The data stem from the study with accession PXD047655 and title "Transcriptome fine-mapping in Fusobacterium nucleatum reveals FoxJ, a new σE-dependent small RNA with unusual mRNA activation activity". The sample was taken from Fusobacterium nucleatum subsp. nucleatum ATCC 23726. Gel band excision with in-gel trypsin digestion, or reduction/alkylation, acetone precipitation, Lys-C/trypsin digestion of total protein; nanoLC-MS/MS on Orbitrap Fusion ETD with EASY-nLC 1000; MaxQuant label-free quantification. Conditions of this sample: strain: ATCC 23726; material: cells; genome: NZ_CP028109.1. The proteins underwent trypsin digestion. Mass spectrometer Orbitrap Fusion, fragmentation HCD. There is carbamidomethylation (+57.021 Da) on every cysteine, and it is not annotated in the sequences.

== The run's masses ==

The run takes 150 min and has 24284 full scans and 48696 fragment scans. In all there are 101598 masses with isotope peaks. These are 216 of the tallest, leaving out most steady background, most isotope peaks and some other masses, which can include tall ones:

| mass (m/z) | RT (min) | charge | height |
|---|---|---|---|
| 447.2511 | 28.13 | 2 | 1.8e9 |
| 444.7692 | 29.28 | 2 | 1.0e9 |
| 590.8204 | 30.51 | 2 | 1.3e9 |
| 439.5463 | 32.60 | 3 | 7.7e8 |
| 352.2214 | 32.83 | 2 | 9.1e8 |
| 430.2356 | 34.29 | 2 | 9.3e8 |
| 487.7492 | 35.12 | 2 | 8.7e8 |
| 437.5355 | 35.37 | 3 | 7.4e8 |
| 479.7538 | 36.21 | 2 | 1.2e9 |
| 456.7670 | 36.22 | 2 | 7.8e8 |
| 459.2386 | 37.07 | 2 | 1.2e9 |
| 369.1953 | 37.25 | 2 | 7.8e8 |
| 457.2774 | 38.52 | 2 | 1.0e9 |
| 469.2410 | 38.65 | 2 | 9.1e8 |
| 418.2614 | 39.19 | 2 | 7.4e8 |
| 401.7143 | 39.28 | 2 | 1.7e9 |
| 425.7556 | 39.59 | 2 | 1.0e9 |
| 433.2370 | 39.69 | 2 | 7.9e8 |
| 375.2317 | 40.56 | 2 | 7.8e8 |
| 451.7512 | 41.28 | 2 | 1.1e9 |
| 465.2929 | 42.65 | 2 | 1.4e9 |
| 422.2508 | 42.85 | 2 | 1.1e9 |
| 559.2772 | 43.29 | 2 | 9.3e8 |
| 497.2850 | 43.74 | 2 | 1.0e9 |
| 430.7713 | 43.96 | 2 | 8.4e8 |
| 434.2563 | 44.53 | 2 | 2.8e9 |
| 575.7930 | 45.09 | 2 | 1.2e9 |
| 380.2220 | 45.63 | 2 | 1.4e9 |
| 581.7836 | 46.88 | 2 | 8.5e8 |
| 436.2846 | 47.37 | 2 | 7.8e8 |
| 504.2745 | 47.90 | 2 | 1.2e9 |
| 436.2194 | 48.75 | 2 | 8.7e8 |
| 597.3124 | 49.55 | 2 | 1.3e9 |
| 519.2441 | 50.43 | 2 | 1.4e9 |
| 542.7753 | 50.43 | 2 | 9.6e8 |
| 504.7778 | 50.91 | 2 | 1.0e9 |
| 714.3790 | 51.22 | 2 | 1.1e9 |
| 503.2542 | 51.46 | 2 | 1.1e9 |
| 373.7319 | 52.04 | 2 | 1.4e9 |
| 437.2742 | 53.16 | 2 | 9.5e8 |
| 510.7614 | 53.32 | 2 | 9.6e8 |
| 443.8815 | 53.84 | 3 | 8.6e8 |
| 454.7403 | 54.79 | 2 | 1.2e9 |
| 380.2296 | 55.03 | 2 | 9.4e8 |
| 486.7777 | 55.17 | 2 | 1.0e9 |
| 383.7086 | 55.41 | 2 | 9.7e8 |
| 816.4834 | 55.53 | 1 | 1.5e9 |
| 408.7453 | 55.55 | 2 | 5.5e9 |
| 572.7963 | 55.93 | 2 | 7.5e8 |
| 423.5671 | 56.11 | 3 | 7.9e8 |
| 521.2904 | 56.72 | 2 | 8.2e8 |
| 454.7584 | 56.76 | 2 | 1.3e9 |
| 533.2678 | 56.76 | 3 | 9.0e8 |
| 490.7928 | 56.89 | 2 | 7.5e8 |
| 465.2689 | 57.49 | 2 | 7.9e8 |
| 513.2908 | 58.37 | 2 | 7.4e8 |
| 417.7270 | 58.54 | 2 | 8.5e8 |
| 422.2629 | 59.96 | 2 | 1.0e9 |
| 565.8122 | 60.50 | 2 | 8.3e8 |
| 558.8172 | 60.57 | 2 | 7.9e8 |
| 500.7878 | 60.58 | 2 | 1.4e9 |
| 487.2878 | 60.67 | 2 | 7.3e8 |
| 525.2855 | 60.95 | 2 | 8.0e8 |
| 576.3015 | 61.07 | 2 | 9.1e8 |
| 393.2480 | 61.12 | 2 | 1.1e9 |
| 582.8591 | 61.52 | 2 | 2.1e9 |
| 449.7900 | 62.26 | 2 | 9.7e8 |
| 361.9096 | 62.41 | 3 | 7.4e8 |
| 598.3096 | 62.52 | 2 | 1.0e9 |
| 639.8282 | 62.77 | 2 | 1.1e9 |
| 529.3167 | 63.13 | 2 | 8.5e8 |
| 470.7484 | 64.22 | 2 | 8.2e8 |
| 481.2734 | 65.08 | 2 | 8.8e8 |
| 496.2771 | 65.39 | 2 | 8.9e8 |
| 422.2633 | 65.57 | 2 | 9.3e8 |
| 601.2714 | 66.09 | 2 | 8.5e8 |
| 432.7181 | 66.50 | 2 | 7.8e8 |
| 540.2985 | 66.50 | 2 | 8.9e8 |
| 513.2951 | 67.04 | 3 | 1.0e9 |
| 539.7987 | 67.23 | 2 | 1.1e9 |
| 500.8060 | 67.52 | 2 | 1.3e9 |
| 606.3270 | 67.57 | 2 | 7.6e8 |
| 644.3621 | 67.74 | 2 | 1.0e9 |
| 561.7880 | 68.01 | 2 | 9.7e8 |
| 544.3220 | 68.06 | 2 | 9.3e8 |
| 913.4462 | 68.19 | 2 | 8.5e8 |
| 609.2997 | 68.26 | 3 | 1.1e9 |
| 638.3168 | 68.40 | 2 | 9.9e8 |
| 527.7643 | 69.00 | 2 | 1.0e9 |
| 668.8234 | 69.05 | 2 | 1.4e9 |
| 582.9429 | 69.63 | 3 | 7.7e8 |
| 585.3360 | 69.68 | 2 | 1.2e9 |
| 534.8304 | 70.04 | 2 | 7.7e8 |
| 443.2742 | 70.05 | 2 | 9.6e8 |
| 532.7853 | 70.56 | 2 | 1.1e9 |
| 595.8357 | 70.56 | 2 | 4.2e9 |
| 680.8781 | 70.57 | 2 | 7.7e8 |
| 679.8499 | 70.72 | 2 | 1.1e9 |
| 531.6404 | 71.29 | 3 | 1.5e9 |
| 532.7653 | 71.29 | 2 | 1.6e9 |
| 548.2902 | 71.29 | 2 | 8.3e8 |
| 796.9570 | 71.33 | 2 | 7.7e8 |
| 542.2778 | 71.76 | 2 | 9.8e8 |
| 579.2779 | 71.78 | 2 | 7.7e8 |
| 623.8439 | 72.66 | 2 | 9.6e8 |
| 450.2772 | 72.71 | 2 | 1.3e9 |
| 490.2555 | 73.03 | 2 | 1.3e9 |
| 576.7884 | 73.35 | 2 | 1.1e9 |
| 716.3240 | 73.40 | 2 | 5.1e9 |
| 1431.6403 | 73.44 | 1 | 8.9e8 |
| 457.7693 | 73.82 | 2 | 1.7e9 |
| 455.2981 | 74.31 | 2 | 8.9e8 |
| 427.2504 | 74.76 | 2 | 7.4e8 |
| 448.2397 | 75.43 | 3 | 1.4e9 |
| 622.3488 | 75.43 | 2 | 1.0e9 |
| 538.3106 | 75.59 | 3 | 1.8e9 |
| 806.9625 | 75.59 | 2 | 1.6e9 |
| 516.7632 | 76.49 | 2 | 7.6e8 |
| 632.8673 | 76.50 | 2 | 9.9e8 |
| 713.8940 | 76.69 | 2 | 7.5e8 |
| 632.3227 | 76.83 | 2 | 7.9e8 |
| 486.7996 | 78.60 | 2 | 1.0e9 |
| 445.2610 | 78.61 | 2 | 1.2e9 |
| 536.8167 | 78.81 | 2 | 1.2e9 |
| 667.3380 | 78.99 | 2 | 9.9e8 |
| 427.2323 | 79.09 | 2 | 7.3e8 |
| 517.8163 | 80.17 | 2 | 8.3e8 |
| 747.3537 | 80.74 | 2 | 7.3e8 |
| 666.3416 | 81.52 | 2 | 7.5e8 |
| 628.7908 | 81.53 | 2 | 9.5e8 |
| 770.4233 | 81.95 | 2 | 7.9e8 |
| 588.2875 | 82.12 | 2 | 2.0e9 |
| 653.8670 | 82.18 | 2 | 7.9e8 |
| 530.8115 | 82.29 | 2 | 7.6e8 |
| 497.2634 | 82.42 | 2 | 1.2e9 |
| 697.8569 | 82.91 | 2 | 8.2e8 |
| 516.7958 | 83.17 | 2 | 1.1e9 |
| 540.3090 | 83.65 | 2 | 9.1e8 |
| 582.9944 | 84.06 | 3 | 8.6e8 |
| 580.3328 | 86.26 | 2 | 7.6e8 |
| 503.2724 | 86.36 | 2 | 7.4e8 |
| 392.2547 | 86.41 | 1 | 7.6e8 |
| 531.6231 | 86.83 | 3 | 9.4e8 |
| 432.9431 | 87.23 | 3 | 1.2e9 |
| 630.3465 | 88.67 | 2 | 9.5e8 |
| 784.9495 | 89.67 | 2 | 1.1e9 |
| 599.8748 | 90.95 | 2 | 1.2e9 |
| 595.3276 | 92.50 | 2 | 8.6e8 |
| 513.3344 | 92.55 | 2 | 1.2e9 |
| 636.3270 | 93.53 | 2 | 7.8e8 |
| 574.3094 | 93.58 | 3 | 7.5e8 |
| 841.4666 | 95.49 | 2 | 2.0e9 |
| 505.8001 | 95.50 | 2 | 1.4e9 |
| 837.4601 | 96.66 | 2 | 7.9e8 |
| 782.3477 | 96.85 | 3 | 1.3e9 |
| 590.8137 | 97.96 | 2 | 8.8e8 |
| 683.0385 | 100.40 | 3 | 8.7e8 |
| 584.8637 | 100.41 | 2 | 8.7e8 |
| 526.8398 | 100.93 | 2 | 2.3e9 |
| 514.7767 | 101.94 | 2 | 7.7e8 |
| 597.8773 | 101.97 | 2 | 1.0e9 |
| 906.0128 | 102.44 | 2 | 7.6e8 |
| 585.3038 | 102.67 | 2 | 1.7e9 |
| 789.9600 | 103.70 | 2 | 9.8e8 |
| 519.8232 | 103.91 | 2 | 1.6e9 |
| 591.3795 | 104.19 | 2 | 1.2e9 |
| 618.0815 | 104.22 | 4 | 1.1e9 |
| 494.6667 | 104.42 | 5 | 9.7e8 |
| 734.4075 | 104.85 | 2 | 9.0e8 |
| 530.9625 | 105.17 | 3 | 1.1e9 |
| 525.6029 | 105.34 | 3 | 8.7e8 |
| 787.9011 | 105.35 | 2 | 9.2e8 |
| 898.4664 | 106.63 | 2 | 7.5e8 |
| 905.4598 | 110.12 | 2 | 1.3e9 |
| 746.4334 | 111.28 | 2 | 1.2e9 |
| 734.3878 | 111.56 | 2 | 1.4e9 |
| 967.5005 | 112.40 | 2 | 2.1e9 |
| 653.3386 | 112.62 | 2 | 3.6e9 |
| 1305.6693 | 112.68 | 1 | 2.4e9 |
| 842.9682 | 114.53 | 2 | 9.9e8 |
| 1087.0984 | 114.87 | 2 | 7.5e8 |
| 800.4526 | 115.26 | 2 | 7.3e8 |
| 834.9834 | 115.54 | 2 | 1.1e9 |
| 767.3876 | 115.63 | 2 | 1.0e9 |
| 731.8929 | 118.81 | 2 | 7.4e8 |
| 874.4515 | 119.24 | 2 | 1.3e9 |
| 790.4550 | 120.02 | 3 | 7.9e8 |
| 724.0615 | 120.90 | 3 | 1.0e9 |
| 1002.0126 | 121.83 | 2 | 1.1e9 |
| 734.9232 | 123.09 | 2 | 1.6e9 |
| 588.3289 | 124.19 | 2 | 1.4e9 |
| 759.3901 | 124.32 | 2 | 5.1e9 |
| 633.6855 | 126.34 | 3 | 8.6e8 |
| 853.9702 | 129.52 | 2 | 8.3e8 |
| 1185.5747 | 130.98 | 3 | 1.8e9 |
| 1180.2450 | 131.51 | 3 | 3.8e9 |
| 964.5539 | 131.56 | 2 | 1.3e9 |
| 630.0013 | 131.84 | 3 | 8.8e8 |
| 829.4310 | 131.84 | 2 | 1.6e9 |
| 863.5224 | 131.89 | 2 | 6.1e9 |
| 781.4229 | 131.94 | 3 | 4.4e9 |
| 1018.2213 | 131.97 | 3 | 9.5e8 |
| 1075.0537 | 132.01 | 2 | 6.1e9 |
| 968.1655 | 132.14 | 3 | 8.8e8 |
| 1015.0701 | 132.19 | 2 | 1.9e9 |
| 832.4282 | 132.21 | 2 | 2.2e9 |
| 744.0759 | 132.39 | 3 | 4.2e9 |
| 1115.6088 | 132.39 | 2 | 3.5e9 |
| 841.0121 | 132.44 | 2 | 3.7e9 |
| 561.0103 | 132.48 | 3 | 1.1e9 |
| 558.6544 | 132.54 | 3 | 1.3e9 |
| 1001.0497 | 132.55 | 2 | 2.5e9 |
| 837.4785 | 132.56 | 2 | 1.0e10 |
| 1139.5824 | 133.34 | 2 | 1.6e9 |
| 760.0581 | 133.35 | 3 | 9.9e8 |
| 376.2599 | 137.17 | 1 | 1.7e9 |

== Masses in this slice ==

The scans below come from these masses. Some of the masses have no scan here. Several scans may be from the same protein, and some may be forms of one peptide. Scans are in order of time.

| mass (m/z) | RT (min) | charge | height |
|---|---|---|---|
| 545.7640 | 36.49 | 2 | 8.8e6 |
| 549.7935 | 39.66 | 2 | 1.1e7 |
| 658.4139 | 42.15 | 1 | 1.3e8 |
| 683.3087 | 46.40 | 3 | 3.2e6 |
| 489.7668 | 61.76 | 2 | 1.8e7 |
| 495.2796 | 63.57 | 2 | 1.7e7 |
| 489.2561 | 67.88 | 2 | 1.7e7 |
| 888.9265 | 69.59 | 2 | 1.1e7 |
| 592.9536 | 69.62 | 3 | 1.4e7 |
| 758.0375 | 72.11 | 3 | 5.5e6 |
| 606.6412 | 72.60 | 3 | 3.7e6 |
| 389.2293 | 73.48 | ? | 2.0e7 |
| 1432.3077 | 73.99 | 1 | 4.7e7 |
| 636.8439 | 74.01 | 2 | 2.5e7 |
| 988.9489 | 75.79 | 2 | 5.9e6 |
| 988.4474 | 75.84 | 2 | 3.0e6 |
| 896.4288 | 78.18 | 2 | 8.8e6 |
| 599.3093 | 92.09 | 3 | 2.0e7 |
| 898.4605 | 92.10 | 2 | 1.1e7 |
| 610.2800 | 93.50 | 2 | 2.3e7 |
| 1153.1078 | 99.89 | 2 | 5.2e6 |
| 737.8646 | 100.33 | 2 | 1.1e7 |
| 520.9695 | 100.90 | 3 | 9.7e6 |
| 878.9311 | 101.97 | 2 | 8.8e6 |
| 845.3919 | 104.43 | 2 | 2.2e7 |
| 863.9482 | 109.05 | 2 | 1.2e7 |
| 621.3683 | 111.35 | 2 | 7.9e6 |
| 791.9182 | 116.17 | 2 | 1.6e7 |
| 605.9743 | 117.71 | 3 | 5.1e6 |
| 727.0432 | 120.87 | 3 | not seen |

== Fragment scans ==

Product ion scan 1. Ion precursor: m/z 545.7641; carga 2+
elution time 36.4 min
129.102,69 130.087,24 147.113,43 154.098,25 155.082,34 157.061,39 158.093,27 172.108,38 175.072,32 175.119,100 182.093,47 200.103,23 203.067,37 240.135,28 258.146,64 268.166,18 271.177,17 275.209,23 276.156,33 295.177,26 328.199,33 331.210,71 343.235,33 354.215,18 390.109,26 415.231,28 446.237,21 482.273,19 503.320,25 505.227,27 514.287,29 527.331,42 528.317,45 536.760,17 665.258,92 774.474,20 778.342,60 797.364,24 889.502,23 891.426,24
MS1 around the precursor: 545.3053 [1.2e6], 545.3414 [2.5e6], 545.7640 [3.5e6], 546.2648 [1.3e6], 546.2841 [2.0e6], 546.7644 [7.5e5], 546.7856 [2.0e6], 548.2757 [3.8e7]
Peptide matches:
1. QAIICNDEK [99%]
Peaks accounted for: 665.26 [y5] | 129.10 [y1-18] | 258.15 [y2-18] | 778.34 [y6] | 182.09 [b2-18] | 147.11 [y1] | 172.11 [a2] | 276.16 [y2] | 505.23 [y4] | 295.18 [b3-18] | 390.11 [int(CND)] | 891.43 [y7] | 130.09 [y1-17] | 797.36 [b7-18] | 200.10 [b2] | 536.76 [prec-18^2]

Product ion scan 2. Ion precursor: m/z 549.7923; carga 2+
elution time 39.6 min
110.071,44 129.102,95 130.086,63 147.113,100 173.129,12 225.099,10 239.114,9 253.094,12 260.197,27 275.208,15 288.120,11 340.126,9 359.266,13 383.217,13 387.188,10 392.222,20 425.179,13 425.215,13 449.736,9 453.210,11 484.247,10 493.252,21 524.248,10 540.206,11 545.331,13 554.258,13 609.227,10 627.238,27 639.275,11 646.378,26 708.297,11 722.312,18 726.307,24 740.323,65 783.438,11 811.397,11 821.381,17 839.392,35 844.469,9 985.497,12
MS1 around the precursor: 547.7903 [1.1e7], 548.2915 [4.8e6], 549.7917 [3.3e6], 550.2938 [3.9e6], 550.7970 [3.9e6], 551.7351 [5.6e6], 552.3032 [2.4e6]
Peptide matches:
1. ISDHTADVIK [99%]
Peaks accounted for: 147.11 [y1] | 129.10 [y1-18] | 740.32 [b7] | 130.09 [y1-17] | 110.07 [imm(H)] | 839.39 [b8] | 260.20 [y2] | 646.38 [y6] | 493.25 [y9^2] | 392.22 [y7^2] | 722.31 [b7-18] | 821.38 [b8-18] | 425.18 [int(DHTA)] | 383.22 [y7-18^2] | 359.27 [y3] | 425.22 [a4] | 545.33 [y5] | 554.26 [b5] | 253.09 [int(DH)] | 173.13 [a2] | 985.50 [y9] | 783.44 [y7] | 288.12 [int(TAD)] | 811.40 [a8] | 453.21 [b4] | 484.25 [y9-18^2] | 225.10 [int(DH-28)] | 387.19 [int(TADV)] | 340.13 [int(SDH)] | 449.74 [y8^2] | 239.11 [int(HT)]

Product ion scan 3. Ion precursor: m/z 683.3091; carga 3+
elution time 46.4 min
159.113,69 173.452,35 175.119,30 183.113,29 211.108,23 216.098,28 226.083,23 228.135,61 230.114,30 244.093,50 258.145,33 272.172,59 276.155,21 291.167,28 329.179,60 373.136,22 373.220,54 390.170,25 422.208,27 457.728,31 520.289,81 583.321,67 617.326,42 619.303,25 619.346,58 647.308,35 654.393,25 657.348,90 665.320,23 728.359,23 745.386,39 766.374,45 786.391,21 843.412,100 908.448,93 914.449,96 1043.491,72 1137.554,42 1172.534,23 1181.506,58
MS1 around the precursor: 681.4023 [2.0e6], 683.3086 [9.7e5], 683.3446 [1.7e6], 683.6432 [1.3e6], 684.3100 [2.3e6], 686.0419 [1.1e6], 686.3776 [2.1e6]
Peptide matches:
1. KFNEENNEEAGEHFTPR [99%]
Peaks accounted for: 843.41 [y7] | 914.45 [y8] | 657.35 [y5] | 520.29 [y4] | 1043.49 [y9] | 329.18 [y5^2] | 272.17 [y2] | 373.22 [y3] | 244.09 [int(NE)] | 457.73 [y8^2] | 175.12 [y1] | 216.10 [int(NE-28)] | 422.21 [y7^2] | 226.08 [int(NE-18)] | 1172.53 [y10] | 373.14 [int(NEE)] | 786.39 [y6]
Probably co-isolated: LNTQYQNNIEK (2+, m/z 682.84): 228.14 [b2] | 276.16 [y2] | 617.33 [y5] | 745.39 [y6] | 908.45 [y7] | 1137.55 [y9]

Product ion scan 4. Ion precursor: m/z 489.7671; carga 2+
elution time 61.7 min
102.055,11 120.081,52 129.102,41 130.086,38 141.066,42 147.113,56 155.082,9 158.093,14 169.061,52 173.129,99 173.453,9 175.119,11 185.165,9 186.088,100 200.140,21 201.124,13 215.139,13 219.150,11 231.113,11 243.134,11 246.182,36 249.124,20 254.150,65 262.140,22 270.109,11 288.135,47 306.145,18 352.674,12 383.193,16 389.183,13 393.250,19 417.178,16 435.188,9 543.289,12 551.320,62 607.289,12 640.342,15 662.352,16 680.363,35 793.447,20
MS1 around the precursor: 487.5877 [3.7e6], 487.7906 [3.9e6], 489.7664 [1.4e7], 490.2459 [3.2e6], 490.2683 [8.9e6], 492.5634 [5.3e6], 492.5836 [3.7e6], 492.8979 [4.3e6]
Peptide matches:
1. ANLEGTFVK [99%]
Peaks accounted for: 186.09 [b2] | 551.32 [y5] | 147.11 [y1] | 169.06 [b2-17] | 120.08 [imm(F)] | 288.14 [int(GTF-18)] | 129.10 [y1-18] | 130.09 [y1-17] | 246.18 [y2] | 680.36 [y6] | 249.12 [int(TF)] | 793.45 [y7] | 393.25 [y3] | 306.15 [int(GTF)] | 662.35 [y6-18] | 158.09 [a2] | 215.14 [int(LE-28)] | 243.13 [int(LE)] | 231.11 [int(TF-18)] | 102.06 [imm(E)] | 435.19 [int(EGTF)]

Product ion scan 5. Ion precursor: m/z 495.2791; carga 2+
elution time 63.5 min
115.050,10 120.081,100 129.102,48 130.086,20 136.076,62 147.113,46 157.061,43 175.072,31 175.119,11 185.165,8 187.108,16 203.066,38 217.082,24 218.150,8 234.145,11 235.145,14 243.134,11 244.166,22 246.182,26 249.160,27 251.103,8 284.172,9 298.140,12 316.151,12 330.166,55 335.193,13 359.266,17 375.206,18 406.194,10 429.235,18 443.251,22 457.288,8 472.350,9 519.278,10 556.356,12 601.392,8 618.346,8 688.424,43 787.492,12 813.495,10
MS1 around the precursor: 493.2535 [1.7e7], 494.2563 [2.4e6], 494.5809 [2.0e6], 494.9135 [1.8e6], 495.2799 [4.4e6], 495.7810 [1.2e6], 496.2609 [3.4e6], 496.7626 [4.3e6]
Peptide matches:
1. SDVSEIIVK [99%]
Peaks accounted for: 330.17 [int(SEI)] | 129.10 [y1-18] | 147.11 [y1] | 688.42 [y6] | 203.07 [b2] | 175.07 [a2] | 246.18 [y2] | 443.25 [y8-17^2] | 130.09 [y1-17] | 429.24 [int(VSEI)] | 359.27 [y3] | 787.49 [y7] | 316.15 [int(VSE)] | 298.14 [int(VSE-18)] | 472.35 [y4] | 601.39 [y5]

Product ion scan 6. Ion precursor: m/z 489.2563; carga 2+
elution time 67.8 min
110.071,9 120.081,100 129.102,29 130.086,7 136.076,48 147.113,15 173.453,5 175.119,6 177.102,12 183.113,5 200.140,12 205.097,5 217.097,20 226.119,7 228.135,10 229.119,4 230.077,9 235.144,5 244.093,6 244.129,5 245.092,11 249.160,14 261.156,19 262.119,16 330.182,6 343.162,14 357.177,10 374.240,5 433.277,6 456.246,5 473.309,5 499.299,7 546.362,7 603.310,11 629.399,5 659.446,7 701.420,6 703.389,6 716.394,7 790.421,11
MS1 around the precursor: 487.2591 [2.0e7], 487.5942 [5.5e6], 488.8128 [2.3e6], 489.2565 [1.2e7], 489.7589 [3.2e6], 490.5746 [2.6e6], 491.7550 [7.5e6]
Peptide matches:
1. FNIDNLNK [90%]
Peaks accounted for: 120.08 [imm(F)] | 129.10 [y1-18] | 261.16 [y2] | 262.12 [b2] | 147.11 [y1] | 343.16 [int(NID)] | 603.31 [y5] | 245.09 [b2-17] | 716.39 [y6] | 130.09 [y1-17] | 244.13 [y2-17] | 374.24 [y3] | 456.25 [int(IDNL)]

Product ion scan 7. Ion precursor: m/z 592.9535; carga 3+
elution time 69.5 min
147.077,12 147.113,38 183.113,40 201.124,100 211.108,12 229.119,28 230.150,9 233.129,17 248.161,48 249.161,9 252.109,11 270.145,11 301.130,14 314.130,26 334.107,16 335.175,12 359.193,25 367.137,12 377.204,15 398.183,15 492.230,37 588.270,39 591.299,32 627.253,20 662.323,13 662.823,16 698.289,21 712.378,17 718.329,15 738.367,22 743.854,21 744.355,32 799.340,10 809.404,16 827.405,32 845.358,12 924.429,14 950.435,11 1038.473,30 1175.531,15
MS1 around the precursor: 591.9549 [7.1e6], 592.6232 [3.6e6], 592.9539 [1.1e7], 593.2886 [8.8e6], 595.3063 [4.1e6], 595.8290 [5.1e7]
Peptide matches:
1. EVLPYHNDAFVDETK [99%]
Peaks accounted for: 201.12 [a2] | 248.16 [y2] | 588.27 [y10^2] | 147.11 [y1] | 492.23 [y4] | 591.30 [y5] | 1038.47 [y9] | 229.12 [b2] | 359.19 [y3-18] | 738.37 [y6] | 698.29 [int(PYHNDA)] | 627.25 [int(PYHND)] | 809.40 [y7] | 398.18 [int(PYH)] | 377.20 [y3] | 718.33 [y12^2] | 1175.53 [y10] | 301.13 [int(YH)] | 924.43 [y8] | 211.11 [b2-18] | 367.14 [int(HND)] | 252.11 [int(HN)] | 950.44 [b8-18] | 230.15 [y2-18]

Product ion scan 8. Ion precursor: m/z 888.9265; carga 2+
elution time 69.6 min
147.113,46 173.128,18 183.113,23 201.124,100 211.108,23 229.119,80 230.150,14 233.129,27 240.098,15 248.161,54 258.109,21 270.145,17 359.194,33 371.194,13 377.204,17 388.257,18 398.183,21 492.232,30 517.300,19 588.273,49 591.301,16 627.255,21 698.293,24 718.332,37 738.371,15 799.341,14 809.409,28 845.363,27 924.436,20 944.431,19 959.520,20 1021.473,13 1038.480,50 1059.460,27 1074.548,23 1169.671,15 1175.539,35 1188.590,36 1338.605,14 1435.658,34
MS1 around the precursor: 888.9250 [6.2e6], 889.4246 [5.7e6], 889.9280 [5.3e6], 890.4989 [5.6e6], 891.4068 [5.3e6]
The same neutral mass as scan 7, at another charge and at about the same time. The peaks in common include that scan's y5, y6, y7, y8, y9, y10, y10^2 and y12^2.
Peptide matches:
1. EVLPYHNDAFVDETK [99%]
Peaks accounted for: 201.12 [a2] | 229.12 [b2] | 248.16 [y2] | 1038.48 [y9] | 588.27 [y10^2] | 147.11 [y1] | 718.33 [y12^2] | 1175.54 [y10] | 1435.66 [y12] | 359.19 [y3-18] | 492.23 [y4] | 809.41 [y7] | 698.29 [int(PYHNDA)] | 211.11 [b2-18] | 398.18 [int(PYH)] | 627.26 [int(PYHND)] | 924.44 [y8] | 377.20 [y3] | 591.30 [y5] | 738.37 [y6] | 230.15 [y2-18] | 1338.61 [y11] | 1021.47 [b9-18]

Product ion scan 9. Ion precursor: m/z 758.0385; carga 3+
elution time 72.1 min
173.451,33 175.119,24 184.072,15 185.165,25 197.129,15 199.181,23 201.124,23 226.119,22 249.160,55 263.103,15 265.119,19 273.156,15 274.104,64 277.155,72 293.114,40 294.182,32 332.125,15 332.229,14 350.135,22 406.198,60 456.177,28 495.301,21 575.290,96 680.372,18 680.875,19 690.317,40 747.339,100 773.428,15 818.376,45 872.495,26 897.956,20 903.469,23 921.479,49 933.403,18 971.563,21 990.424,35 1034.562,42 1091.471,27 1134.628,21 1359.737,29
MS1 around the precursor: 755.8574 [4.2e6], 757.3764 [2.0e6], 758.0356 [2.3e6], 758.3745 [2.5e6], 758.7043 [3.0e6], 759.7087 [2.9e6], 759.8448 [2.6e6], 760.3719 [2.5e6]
Peptide matches:
1. IIEVHNGSALFTGDAGN[Deamidated]GASNAR [90%]
Peaks accounted for: 747.34 [y8] | 575.29 [y6] | 274.10 [int(TGD)] | 921.48 [b9] | 818.38 [y9] | 1034.56 [b10] | 690.32 [y7] | 990.42 [y11] | 1091.47 [y12] | 175.12 [y1] | 199.18 [a2] | 903.47 [b9-18] | 933.40 [y10]

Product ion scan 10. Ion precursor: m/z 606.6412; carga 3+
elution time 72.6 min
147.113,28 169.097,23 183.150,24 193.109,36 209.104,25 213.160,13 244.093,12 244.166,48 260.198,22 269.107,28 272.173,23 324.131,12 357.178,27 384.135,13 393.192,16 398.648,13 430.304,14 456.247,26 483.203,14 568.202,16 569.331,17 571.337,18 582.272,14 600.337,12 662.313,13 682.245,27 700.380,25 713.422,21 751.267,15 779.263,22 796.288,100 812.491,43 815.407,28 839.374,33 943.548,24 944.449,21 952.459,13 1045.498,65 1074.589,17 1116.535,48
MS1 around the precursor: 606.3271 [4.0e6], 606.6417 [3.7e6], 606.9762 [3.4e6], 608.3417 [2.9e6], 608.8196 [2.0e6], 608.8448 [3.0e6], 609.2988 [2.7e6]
Peptide matches:
1. AHDEDNNPIVIENIPK [99%]
Peaks accounted for: 796.29 [b7] | 244.17 [y2] | 812.49 [y7] | 147.11 [y1] | 682.25 [b6] | 357.18 [int(IEN)] | 456.25 [int(VIEN)] | 209.10 [b2] | 779.26 [b7-17] | 713.42 [y6] | 568.20 [b5] | 398.65 [b7^2] | 600.34 [y5] | 324.13 [b3]

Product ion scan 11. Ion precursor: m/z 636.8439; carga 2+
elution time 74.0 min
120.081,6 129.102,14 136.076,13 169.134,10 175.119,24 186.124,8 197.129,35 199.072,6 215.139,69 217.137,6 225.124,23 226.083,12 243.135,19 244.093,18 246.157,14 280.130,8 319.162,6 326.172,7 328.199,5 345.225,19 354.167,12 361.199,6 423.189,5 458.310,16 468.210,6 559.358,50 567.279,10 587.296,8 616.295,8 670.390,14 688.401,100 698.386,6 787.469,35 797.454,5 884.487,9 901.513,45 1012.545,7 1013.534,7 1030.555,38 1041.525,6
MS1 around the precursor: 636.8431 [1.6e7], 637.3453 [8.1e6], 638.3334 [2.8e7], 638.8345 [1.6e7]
Peptide matches:
1. ELENVETIVAR [99%]
Peaks accounted for: 688.40 [y6] | 215.14 [a2] | 559.36 [y5] | 901.51 [y8] | 1030.56 [y9] | 787.47 [y7] | 175.12 [y1] | 225.12 [b2-18] | 243.14 [b2] | 345.23 [y3] | 244.09 [int(EN)] | 458.31 [y4] | 246.16 [y2] | 670.39 [y6-18] | 354.17 [b3-18] | 226.08 [int(EN-18)] | 567.28 [b5-18] | 884.49 [y8-17] | 1013.53 [y9-17] | 1012.55 [y9-18] | 468.21 [b4-18] | 328.20 [y3-17]

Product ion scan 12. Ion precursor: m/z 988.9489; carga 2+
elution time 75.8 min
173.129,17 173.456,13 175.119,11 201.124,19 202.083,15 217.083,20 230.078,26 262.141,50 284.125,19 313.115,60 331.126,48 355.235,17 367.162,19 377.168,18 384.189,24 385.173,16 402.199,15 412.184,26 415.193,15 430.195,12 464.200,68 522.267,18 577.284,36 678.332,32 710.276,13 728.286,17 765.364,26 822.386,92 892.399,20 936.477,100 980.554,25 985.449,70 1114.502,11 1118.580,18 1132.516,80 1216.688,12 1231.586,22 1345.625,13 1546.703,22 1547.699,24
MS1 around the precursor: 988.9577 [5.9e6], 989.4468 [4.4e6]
Peptide matches:
1. GGDTVSNNVFYGSTLSDDK at M+1 [99%]
Peaks accounted for: 822.39 [y8] | 1132.52 [y10] | 985.45 [y9] | 464.20 [y4] | 313.12 [b4-18] | 262.14 [y2] | 331.13 [b4] | 577.28 [y5] | 678.33 [y6] | 765.36 [y7] | 412.18 [b5-18] | 230.08 [b3] | 1547.70 [y14 13C] | 1546.70 [y14] | 1231.59 [y11] | 217.08 [int(DT)] | 201.12 [int(TV)] | 377.17 [y3] | 173.13 [int(TV-28)] | 728.29 [b8-17] | 415.19 [int(VSNN)] | 402.20 [a5] | 202.08 [a3] | 1345.63 [y12] | 430.20 [b5] | 1114.50 [y10-18]

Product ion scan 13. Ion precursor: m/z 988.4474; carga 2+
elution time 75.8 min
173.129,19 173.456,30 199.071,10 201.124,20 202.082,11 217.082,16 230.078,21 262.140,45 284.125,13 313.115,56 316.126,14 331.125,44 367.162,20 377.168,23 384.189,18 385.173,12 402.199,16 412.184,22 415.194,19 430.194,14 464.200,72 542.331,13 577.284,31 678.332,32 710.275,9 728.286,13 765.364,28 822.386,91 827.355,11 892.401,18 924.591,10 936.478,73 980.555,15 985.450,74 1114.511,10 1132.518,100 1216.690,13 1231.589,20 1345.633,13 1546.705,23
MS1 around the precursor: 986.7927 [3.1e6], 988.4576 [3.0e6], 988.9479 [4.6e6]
Peptide matches:
1. GGDTVSNNVFYGSTLSDDK [99%]
Peaks accounted for: 1132.52 [y10] | 822.39 [y8] | 985.45 [y9] | 464.20 [y4] | 313.12 [b4-18] | 262.14 [y2] | 331.13 [b4] | 678.33 [y6] | 577.28 [y5] | 765.36 [y7] | 1546.71 [y14] | 377.17 [y3] | 412.18 [b5-18] | 230.08 [b3] | 1231.59 [y11] | 201.12 [int(TV)] | 173.13 [int(TV-28)] | 415.19 [int(VSNN)] | 217.08 [int(DT)] | 402.20 [a5] | 316.13 [int(SNN)] | 430.19 [b5] | 728.29 [b8-17] | 1345.63 [y12] | 202.08 [a3] | 827.36 [b9-17] | 1114.51 [y10-18] | 199.07 [int(DT-18)]

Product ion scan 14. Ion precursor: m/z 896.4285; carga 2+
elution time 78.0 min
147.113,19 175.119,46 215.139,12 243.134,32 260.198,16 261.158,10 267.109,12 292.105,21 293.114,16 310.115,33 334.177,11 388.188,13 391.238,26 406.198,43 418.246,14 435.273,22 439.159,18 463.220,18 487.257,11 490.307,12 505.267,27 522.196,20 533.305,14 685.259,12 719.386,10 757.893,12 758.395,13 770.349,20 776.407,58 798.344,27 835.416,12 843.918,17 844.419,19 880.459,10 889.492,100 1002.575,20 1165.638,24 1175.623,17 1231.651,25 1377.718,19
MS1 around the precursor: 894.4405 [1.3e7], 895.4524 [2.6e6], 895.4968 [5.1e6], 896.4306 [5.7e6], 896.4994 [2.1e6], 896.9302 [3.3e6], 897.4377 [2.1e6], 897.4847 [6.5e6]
Peptide matches: unidentified

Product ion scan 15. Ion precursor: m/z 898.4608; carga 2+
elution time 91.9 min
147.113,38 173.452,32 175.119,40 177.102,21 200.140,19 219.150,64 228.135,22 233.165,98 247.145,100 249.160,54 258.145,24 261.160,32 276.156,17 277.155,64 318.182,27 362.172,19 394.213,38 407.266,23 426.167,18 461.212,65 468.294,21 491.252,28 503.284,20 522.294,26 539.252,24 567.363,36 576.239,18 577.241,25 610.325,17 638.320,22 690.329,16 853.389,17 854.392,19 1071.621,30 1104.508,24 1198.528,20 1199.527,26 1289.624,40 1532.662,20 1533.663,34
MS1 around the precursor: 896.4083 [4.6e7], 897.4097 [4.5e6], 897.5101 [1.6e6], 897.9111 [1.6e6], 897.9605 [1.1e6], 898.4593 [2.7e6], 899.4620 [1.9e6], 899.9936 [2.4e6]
Peptide matches:
1. VFFLGKDEDIENLEK [99%]
Peaks accounted for: 247.15 [b2] | 219.15 [a2] | 1289.62 [y11] | 394.21 [b3] | 147.11 [y1] | 318.18 [int(FLG)] | 258.15 [y2-18] | 1104.51 [y9] | 638.32 [b11-18^2] | 503.28 [y4] | 276.16 [y2]

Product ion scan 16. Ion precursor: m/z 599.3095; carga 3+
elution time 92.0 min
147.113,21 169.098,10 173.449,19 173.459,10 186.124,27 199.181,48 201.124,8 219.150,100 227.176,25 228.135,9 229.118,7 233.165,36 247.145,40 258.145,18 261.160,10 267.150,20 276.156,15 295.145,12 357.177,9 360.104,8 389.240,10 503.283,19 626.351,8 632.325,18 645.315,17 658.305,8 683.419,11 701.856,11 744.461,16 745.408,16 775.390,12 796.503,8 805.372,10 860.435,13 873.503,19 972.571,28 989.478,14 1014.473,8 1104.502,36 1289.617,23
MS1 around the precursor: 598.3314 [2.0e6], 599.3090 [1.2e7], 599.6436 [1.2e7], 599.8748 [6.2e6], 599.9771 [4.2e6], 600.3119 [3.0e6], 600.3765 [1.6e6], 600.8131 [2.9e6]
The same neutral mass as scan 15, at another charge and at about the same time. Shared peaks include that scan's b2, y1, y2, y4, y9 and y11.
Peptide matches:
1. VFFLGKDEDIENLEK [99%]
Peaks accounted for: 219.15 [a2] | 247.15 [b2] | 1104.50 [y9] | 233.17 [int(FL-28)] | 186.12 [int(GK)] | 1289.62 [y11] | 147.11 [y1] | 267.15 [int(FF-28)] | 503.28 [y4] | 632.33 [y5] | 258.15 [y2-18] | 645.32 [y11^2] | 745.41 [y6] | 276.16 [y2] | 989.48 [y8] | 860.44 [y7] | 775.39 [y13^2] | 295.15 [int(FF)] | 701.86 [y12^2] | 389.24 [y3] | 261.16 [int(FL)] | 228.14 [int(NL)] | 357.18 [int(IEN)] | 201.12 [int(DI-28)] | 360.10 [int(DED)] | 229.12 [int(DI)]

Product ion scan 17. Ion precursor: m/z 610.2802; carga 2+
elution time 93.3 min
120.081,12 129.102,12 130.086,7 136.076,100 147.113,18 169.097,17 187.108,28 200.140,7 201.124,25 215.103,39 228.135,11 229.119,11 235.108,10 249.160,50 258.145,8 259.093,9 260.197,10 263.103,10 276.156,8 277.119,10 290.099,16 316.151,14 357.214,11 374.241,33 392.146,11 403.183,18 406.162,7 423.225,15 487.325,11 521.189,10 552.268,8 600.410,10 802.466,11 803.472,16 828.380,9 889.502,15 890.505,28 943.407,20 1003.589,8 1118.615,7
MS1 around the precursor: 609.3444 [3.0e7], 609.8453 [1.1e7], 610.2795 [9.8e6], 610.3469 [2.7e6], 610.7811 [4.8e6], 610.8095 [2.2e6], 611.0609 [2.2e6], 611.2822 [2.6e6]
Peptide matches:
1. YLDFEEFEK [99%]
Peaks accounted for: 136.08 [imm(Y)] | 249.16 [a2] | 943.41 [y7] | 147.11 [y1] | 423.23 [y3] | 129.10 [y1-18] | 120.08 [imm(F)] | 392.15 [int(DFE)] | 521.19 [int(DFEE)] | 828.38 [y6] | 552.27 [y4] | 258.15 [y2-18] | 276.16 [y2] | 406.16 [int(FEE)] | 130.09 [y1-17]
Probably co-isolated: VDLSSDLINLK (2+, m/z 608.84): 215.10 [b2] | 260.20 [y2] | 374.24 [y3] | 487.33 [y4] | 600.41 [y5] | 802.47 [y7] | 889.50 [y8]

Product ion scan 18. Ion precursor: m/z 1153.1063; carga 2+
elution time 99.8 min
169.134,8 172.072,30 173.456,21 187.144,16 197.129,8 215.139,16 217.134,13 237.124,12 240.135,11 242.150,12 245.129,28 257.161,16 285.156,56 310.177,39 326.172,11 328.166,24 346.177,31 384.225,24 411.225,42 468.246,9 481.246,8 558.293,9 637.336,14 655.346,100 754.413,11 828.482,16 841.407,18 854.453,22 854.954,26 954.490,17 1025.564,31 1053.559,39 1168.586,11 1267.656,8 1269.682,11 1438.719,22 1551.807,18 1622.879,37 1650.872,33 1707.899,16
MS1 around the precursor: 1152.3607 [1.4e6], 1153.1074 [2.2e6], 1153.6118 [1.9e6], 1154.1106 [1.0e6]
Peptide matches:
1. GNIVVDPELRDTEIVPFTYK [99%]
Peaks accounted for: 655.35 [y5] | 285.16 [b3] | 411.23 [y3] | 310.18 [y2] | 1622.88 [a15] | 1650.87 [b15] | 346.18 [int(PFT)] | 172.07 [b2] | 245.13 [int(PF)] | 854.95 [y14^2 13C] | 328.17 [int(PFT-18)] | 384.23 [b4] | 1438.72 [b13] | 854.45 [y14^2] | 1551.81 [b14] | 257.16 [a3] | 1707.90 [y14] | 637.34 [y5-18] | 217.13 [int(PF-28)] | 754.41 [y6] | 558.29 [y4] | 197.13 [int(VP)] | 169.13 [int(VP-28)]

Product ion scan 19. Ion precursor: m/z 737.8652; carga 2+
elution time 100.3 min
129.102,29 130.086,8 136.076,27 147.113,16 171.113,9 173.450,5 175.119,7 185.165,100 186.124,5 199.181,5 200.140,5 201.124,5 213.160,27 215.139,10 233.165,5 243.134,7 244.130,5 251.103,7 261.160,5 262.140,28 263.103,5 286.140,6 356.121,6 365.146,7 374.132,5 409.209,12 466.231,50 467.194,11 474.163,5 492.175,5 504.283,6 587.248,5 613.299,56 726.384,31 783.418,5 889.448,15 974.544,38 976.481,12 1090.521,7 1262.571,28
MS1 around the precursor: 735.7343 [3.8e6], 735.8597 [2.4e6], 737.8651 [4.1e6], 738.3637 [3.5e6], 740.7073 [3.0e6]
Peptide matches:
1. VLGDNSYLFGFDK [99%]
Peaks accounted for: 185.17 [a2] | 613.30 [y5] | 466.23 [y4] | 726.38 [y6] | 129.10 [y1-18] | 1262.57 [y11] | 262.14 [y2] | 213.16 [b2] | 136.08 [imm(Y)] | 147.11 [y1] | 889.45 [y7] | 409.21 [y3] | 976.48 [y8] | 467.19 [int(FGFD)] | 171.11 [int(LG)] | 130.09 [y1-17] | 1090.52 [y9] | 365.15 [int(NSY)] | 251.10 [int(SY)] | 286.14 [int(LGD)] | 233.17 [int(LF-28)] | 261.16 [int(LF)] | 374.13 [int(GDNS)] | 244.13 [y2-18] | 263.10 [int(FD)]

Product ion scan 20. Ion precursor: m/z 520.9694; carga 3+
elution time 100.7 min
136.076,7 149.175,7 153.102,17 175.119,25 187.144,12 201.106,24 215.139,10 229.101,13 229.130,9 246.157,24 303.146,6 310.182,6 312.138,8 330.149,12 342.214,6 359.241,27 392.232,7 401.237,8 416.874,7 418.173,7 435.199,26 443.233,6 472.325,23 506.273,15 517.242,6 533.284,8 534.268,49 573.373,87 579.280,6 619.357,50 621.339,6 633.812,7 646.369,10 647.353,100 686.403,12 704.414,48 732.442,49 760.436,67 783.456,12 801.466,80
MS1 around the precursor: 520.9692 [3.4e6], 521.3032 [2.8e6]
Peptide matches:
1. YRDVILPMTIIAR [99%]
Peaks accounted for: 647.35 [b5] | 573.37 [y5] | 801.47 [y7] | 760.44 [b6] | 619.36 [a5] | 534.27 [b4] | 732.44 [a6] | 704.41 [y6] | 359.24 [y3] | 435.20 [b3] | 175.12 [y1] | 201.11 [int(PM-28)] | 246.16 [y2] | 472.33 [y4] | 506.27 [a4] | 229.10 [int(PM)] | 187.14 [int(TI-28)] | 330.15 [int(PMT)] | 783.46 [y7-18] | 686.40 [y6-18] | 215.14 [int(TI)] | 229.13 [y2-17] | 401.24 [y7^2] | 312.14 [int(PMT-18)] | 136.08 [imm(Y)] | 392.23 [y7-18^2] | 418.17 [b3-17] | 303.15 [b2-17] | 443.23 [int(LPMT)] | 342.21 [y3-17] | 517.24 [b4-17]

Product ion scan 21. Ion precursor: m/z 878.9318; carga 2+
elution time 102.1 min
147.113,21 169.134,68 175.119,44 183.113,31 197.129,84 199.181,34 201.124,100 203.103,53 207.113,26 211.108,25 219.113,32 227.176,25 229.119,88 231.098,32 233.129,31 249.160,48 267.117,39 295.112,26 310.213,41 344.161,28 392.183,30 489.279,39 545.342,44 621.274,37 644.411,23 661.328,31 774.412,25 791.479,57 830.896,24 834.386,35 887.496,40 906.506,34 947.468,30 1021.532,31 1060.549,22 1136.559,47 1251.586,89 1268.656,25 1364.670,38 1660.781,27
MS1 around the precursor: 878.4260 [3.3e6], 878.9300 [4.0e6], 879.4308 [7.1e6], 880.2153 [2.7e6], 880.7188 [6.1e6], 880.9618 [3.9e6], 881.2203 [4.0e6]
Peptide matches:
1. EVYLDDDDFVTGIVR at M+1 [99%]
Peaks accounted for: 201.12 [a2] | 1251.59 [y11] | 229.12 [b2] | 791.48 [y7] | 1136.56 [y10] | 175.12 [y1] | 545.34 [y5] | 1364.67 [y12] | 906.51 [y8] | 1021.53 [y9] | 392.18 [b3] | 211.11 [b2-18] | 644.41 [y6]

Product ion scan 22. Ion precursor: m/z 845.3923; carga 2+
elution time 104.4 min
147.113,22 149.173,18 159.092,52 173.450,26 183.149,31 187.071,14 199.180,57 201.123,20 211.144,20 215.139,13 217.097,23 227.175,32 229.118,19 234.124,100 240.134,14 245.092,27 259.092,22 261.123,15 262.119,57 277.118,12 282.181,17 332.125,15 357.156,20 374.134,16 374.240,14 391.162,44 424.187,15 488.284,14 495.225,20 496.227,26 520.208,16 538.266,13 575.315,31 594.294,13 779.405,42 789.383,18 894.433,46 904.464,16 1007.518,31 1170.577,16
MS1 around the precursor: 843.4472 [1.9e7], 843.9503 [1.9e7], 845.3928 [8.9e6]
Peptide matches:
1. NFEEYLDGFSNNIK [99%]
Peaks accounted for: 234.12 [a2] | 262.12 [b2] | 894.43 [y8] | 391.16 [b3] | 779.41 [y7] | 1007.52 [y9] | 575.32 [y5] | 245.09 [b2-17] | 259.09 [int(EE)] | 147.11 [y1] | 201.12 [int(LD-28)] | 229.12 [int(LD)] | 374.13 [b3-17] | 520.21 [b4] | 1170.58 [y10] | 374.24 [y3] | 488.28 [y4] | 277.12 [int(FE)]

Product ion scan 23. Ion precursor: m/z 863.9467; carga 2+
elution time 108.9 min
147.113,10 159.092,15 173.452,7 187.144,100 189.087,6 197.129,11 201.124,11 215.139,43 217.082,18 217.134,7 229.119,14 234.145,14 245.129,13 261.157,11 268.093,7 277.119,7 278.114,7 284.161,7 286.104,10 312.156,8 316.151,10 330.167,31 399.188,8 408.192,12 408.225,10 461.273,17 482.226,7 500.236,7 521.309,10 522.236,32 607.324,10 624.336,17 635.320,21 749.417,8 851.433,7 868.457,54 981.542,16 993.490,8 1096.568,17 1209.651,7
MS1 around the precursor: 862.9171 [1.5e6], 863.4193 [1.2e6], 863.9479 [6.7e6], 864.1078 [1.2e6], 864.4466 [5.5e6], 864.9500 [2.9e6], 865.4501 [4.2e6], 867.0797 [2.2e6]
Peptide matches:
1. TLDTSIDLPFYNISK [99%]
Peaks accounted for: 187.14 [a2] | 868.46 [y7] | 215.14 [b2] | 522.24 [int(PFYN)] | 330.17 [b3] | 635.32 [int(PFYNI)] | 217.08 [int(DT)] | 1096.57 [y9] | 461.27 [y4] | 624.34 [y5] | 981.54 [y8] | 229.12 [int(LD)] | 234.15 [y2] | 245.13 [int(PF)] | 408.19 [int(PFY)] | 201.12 [int(SI)] | 197.13 [b2-18] | 147.11 [y1] | 316.15 [int(SID)] | 312.16 [b3-18] | 1209.65 [y10] | 500.24 [b5-18] | 851.43 [y7-17] | 217.13 [int(PF-28)] | 278.11 [int(YN)] | 189.09 [int(TS)]

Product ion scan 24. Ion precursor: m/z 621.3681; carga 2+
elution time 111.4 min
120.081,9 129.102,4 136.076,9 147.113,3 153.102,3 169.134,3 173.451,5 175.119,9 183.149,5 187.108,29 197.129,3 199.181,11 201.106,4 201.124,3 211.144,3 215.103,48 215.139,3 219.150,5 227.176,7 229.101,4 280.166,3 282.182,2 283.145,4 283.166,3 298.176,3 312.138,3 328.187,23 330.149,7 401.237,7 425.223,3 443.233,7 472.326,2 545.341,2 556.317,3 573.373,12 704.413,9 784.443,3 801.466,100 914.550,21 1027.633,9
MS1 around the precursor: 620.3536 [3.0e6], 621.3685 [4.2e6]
Relative to scan 20, this peptide measures about 319.16 Da lighter. Shared peaks include scan 20's y1, y4, y5, y6, y7 and y7^2. Shifted by that mass: that scan's b4 to 215.10 (b2 here), b5 to 328.19 (b3 here).
Peptide matches:
1. DVILPMTIIAR [99%]
Peaks accounted for: 801.47 [y7] | 215.10 [b2] | 187.11 [a2] | 328.19 [b3] | 914.55 [y8] | 573.37 [y5] | 199.18 [int(IL-28)] | 704.41 [y6] | 175.12 [y1] | 1027.63 [y9] | 401.24 [y7^2] | 330.15 [int(PMT)] | 227.18 [int(IL)] | 443.23 [int(LPMT)] | 183.15 [int(LP-28)] | 229.10 [int(PM)] | 201.11 [int(PM-28)] | 784.44 [y7-17] | 211.14 [int(LP)] | 197.13 [int(TI-18)] | 556.32 [int(PMTII)] | 312.14 [int(PMT-18)] | 215.14 [int(TI)] | 472.33 [y4]

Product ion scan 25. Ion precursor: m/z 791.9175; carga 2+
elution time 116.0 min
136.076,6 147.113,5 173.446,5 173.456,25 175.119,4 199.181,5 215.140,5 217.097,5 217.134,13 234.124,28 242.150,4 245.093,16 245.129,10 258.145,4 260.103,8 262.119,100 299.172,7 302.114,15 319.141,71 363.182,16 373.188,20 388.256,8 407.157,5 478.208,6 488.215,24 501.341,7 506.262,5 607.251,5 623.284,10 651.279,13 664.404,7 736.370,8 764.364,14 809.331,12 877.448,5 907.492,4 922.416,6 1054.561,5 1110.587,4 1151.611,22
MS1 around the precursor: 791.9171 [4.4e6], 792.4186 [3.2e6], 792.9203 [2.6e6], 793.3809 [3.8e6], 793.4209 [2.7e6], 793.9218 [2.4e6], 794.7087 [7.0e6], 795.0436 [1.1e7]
Peptide matches:
1. NFGIPFQDYLLQK [99%]
Peaks accounted for: 262.12 [b2] | 319.14 [b3] | 234.12 [a2] | 488.22 [int(PFQD)] | 1151.61 [y9] | 373.19 [int(PFQ)] | 245.09 [b2-17] | 302.11 [b3-17] | 764.36 [int(PFQDYL)] | 651.28 [int(PFQDY)] | 217.13 [int(PF-28)] | 245.13 [int(PF)] | 388.26 [y3] | 501.34 [y4] | 664.40 [y5] | 136.08 [imm(Y)] | 147.11 [y1] | 1054.56 [y8] | 407.16 [int(QDY)] | 258.15 [y2-17] | 907.49 [y7] | 242.15 [int(LQ)]

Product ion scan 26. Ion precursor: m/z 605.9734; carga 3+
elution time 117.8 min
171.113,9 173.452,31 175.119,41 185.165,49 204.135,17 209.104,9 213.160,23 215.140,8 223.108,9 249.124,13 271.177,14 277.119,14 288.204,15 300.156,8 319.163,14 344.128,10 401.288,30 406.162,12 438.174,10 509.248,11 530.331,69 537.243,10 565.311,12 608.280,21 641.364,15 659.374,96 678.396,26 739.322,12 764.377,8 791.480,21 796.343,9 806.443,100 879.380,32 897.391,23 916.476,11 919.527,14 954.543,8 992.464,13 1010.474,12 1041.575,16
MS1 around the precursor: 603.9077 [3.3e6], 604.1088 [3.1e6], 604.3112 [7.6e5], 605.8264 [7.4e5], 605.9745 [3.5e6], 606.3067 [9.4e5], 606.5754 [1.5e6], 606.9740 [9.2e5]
Peptide matches:
1. GLDNHAMGTLFEEIIR [99%]
Peaks accounted for: 806.44 [y6] | 659.37 [y5] | 530.33 [y4] | 175.12 [y1] | 879.38 [b9-18] | 401.29 [y3] | 897.39 [b9] | 608.28 [b6] | 641.36 [y5-18] | 288.20 [y2] | 271.18 [y2-17] | 277.12 [int(FE)] | 919.53 [y7] | 249.12 [int(FE-28)] | 992.46 [b10-18] | 739.32 [b7] | 406.16 [int(FEE)] | 1010.47 [b10] | 509.25 [a5] | 537.24 [b5] | 438.17 [int(DNHA)] | 209.10 [int(HA)] | 796.34 [b8] | 171.11 [b2] | 215.14 [int(TL)]

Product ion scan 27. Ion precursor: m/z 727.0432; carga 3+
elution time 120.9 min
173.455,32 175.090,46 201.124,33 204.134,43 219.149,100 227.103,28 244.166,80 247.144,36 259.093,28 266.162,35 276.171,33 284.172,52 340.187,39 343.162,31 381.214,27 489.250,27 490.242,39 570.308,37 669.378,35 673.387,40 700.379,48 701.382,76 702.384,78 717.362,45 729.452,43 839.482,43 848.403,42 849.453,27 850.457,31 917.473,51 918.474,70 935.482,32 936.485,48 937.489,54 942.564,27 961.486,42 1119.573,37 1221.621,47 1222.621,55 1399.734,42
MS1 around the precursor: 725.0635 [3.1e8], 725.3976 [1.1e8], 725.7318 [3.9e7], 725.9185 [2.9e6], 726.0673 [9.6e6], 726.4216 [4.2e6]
Peptide matches:
1. VFEEFKPEIVLMDINMPK [90%]
Peaks accounted for: 219.15 [a2] | 244.17 [y2] | 717.36 [y6] | 1399.73 [y12] | 961.49 [y8] | 848.40 [y7] | 340.19 [int(PEI)] | 1119.57 [b9] | 247.14 [b2] | 343.16 [int(DIN)] | 489.25 [y4]

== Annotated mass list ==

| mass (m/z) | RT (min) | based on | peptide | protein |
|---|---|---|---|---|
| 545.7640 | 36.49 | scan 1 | QAIICNDEK | hsdM |
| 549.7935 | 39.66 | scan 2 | ISDHTADVIK | Cof-like hydrolase (D5RBV8) |
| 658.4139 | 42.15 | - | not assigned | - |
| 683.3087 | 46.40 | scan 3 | KFNEENNEEAGEHFTPR | hsdM |
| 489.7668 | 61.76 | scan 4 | ANLEGTFVK | hsdM |
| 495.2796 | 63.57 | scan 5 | SDVSEIIVK | Response regulator receiver domain protein (D5RC38) |
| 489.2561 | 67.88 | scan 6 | FNIDNLNK | Cof-like hydrolase (D5RBV8) |
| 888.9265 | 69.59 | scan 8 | EVLPYHNDAFVDETK | hsdM |
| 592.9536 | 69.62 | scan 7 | EVLPYHNDAFVDETK | hsdM |
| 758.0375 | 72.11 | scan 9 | IIEVHNGSALFTGDAGN[Deamidated]GASNAR | hsdM |
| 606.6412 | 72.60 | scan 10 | AHDEDNNPIVIENIPK | Cof-like hydrolase (D5RBV8) |
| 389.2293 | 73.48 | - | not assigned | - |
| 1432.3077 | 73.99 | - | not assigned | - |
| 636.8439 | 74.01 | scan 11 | ELENVETIVAR | hsdM |
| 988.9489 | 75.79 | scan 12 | GGDTVSNNVFYGSTLSDDK at M+1 | hsdM |
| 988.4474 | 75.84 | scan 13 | GGDTVSNNVFYGSTLSDDK | hsdM |
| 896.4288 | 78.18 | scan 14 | not assigned | - |
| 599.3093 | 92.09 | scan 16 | VFFLGKDEDIENLEK | Cof-like hydrolase (D5RBV8) |
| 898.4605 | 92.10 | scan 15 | VFFLGKDEDIENLEK | Cof-like hydrolase (D5RBV8) |
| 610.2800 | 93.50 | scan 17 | YLDFEEFEK | hsdM |
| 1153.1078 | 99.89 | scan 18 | GNIVVDPELRDTEIVPFTYK | hsdM |
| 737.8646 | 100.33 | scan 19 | VLGDNSYLFGFDK | MORN repeat protein (D5RAX6) |
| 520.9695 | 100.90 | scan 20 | YRDVILPMTIIAR | hsdM |
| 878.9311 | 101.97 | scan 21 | EVYLDDDDFVTGIVR at M+1 | MORN repeat protein (D5RAX6) |
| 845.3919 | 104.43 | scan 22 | NFEEYLDGFSNNIK | hsdM |
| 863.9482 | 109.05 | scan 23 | TLDTSIDLPFYNISK | hsdM |
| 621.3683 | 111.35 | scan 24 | DVILPMTIIAR | hsdM |
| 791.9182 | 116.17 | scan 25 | NFGIPFQDYLLQK | Response regulator receiver domain protein (D5RC38) |
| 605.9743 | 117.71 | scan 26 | GLDNHAMGTLFEEIIR | hsdM |
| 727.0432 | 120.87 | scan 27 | VFEEFKPEIVLMDINMPK | Response regulator receiver domain protein (D5RC38) |

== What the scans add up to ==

- Scans 1, 3, 4, 7, 8, 9, 11, 12, 13, 17, 18, 20, 22, 23, 24 and 26: 14 peptides of site-specific DNA-methyltransferase (adenine-specific) (hsdM, D5RDS5). These scans cover residues 34-46, 75-89, 107-120, 171-203, 282-300, 383-405, 514-522, 542-550, 581-589, 632-651, 661-675 and 693-703 of its 725 residues.
- Scans 2, 6, 10, 15 and 16: 4 peptides of Cof-like hydrolase (HMPREF0397_0693, D5RBV8). These scans cover residues 21-30, 71-86, 131-138 and 147-161 of its 267 residues.
- Scans 5, 25 and 27: 3 peptides of Response regulator receiver domain protein (HMPREF0397_0773, D5RC38). These scans cover residues 43-60, 110-118 and 193-205 of its 261 residues.
- Scans 19 and 21: 2 peptides of MORN repeat protein (HMPREF0397_0361, D5RAX6). These scans cover residues 72-84 and 115-129 of its 355 residues.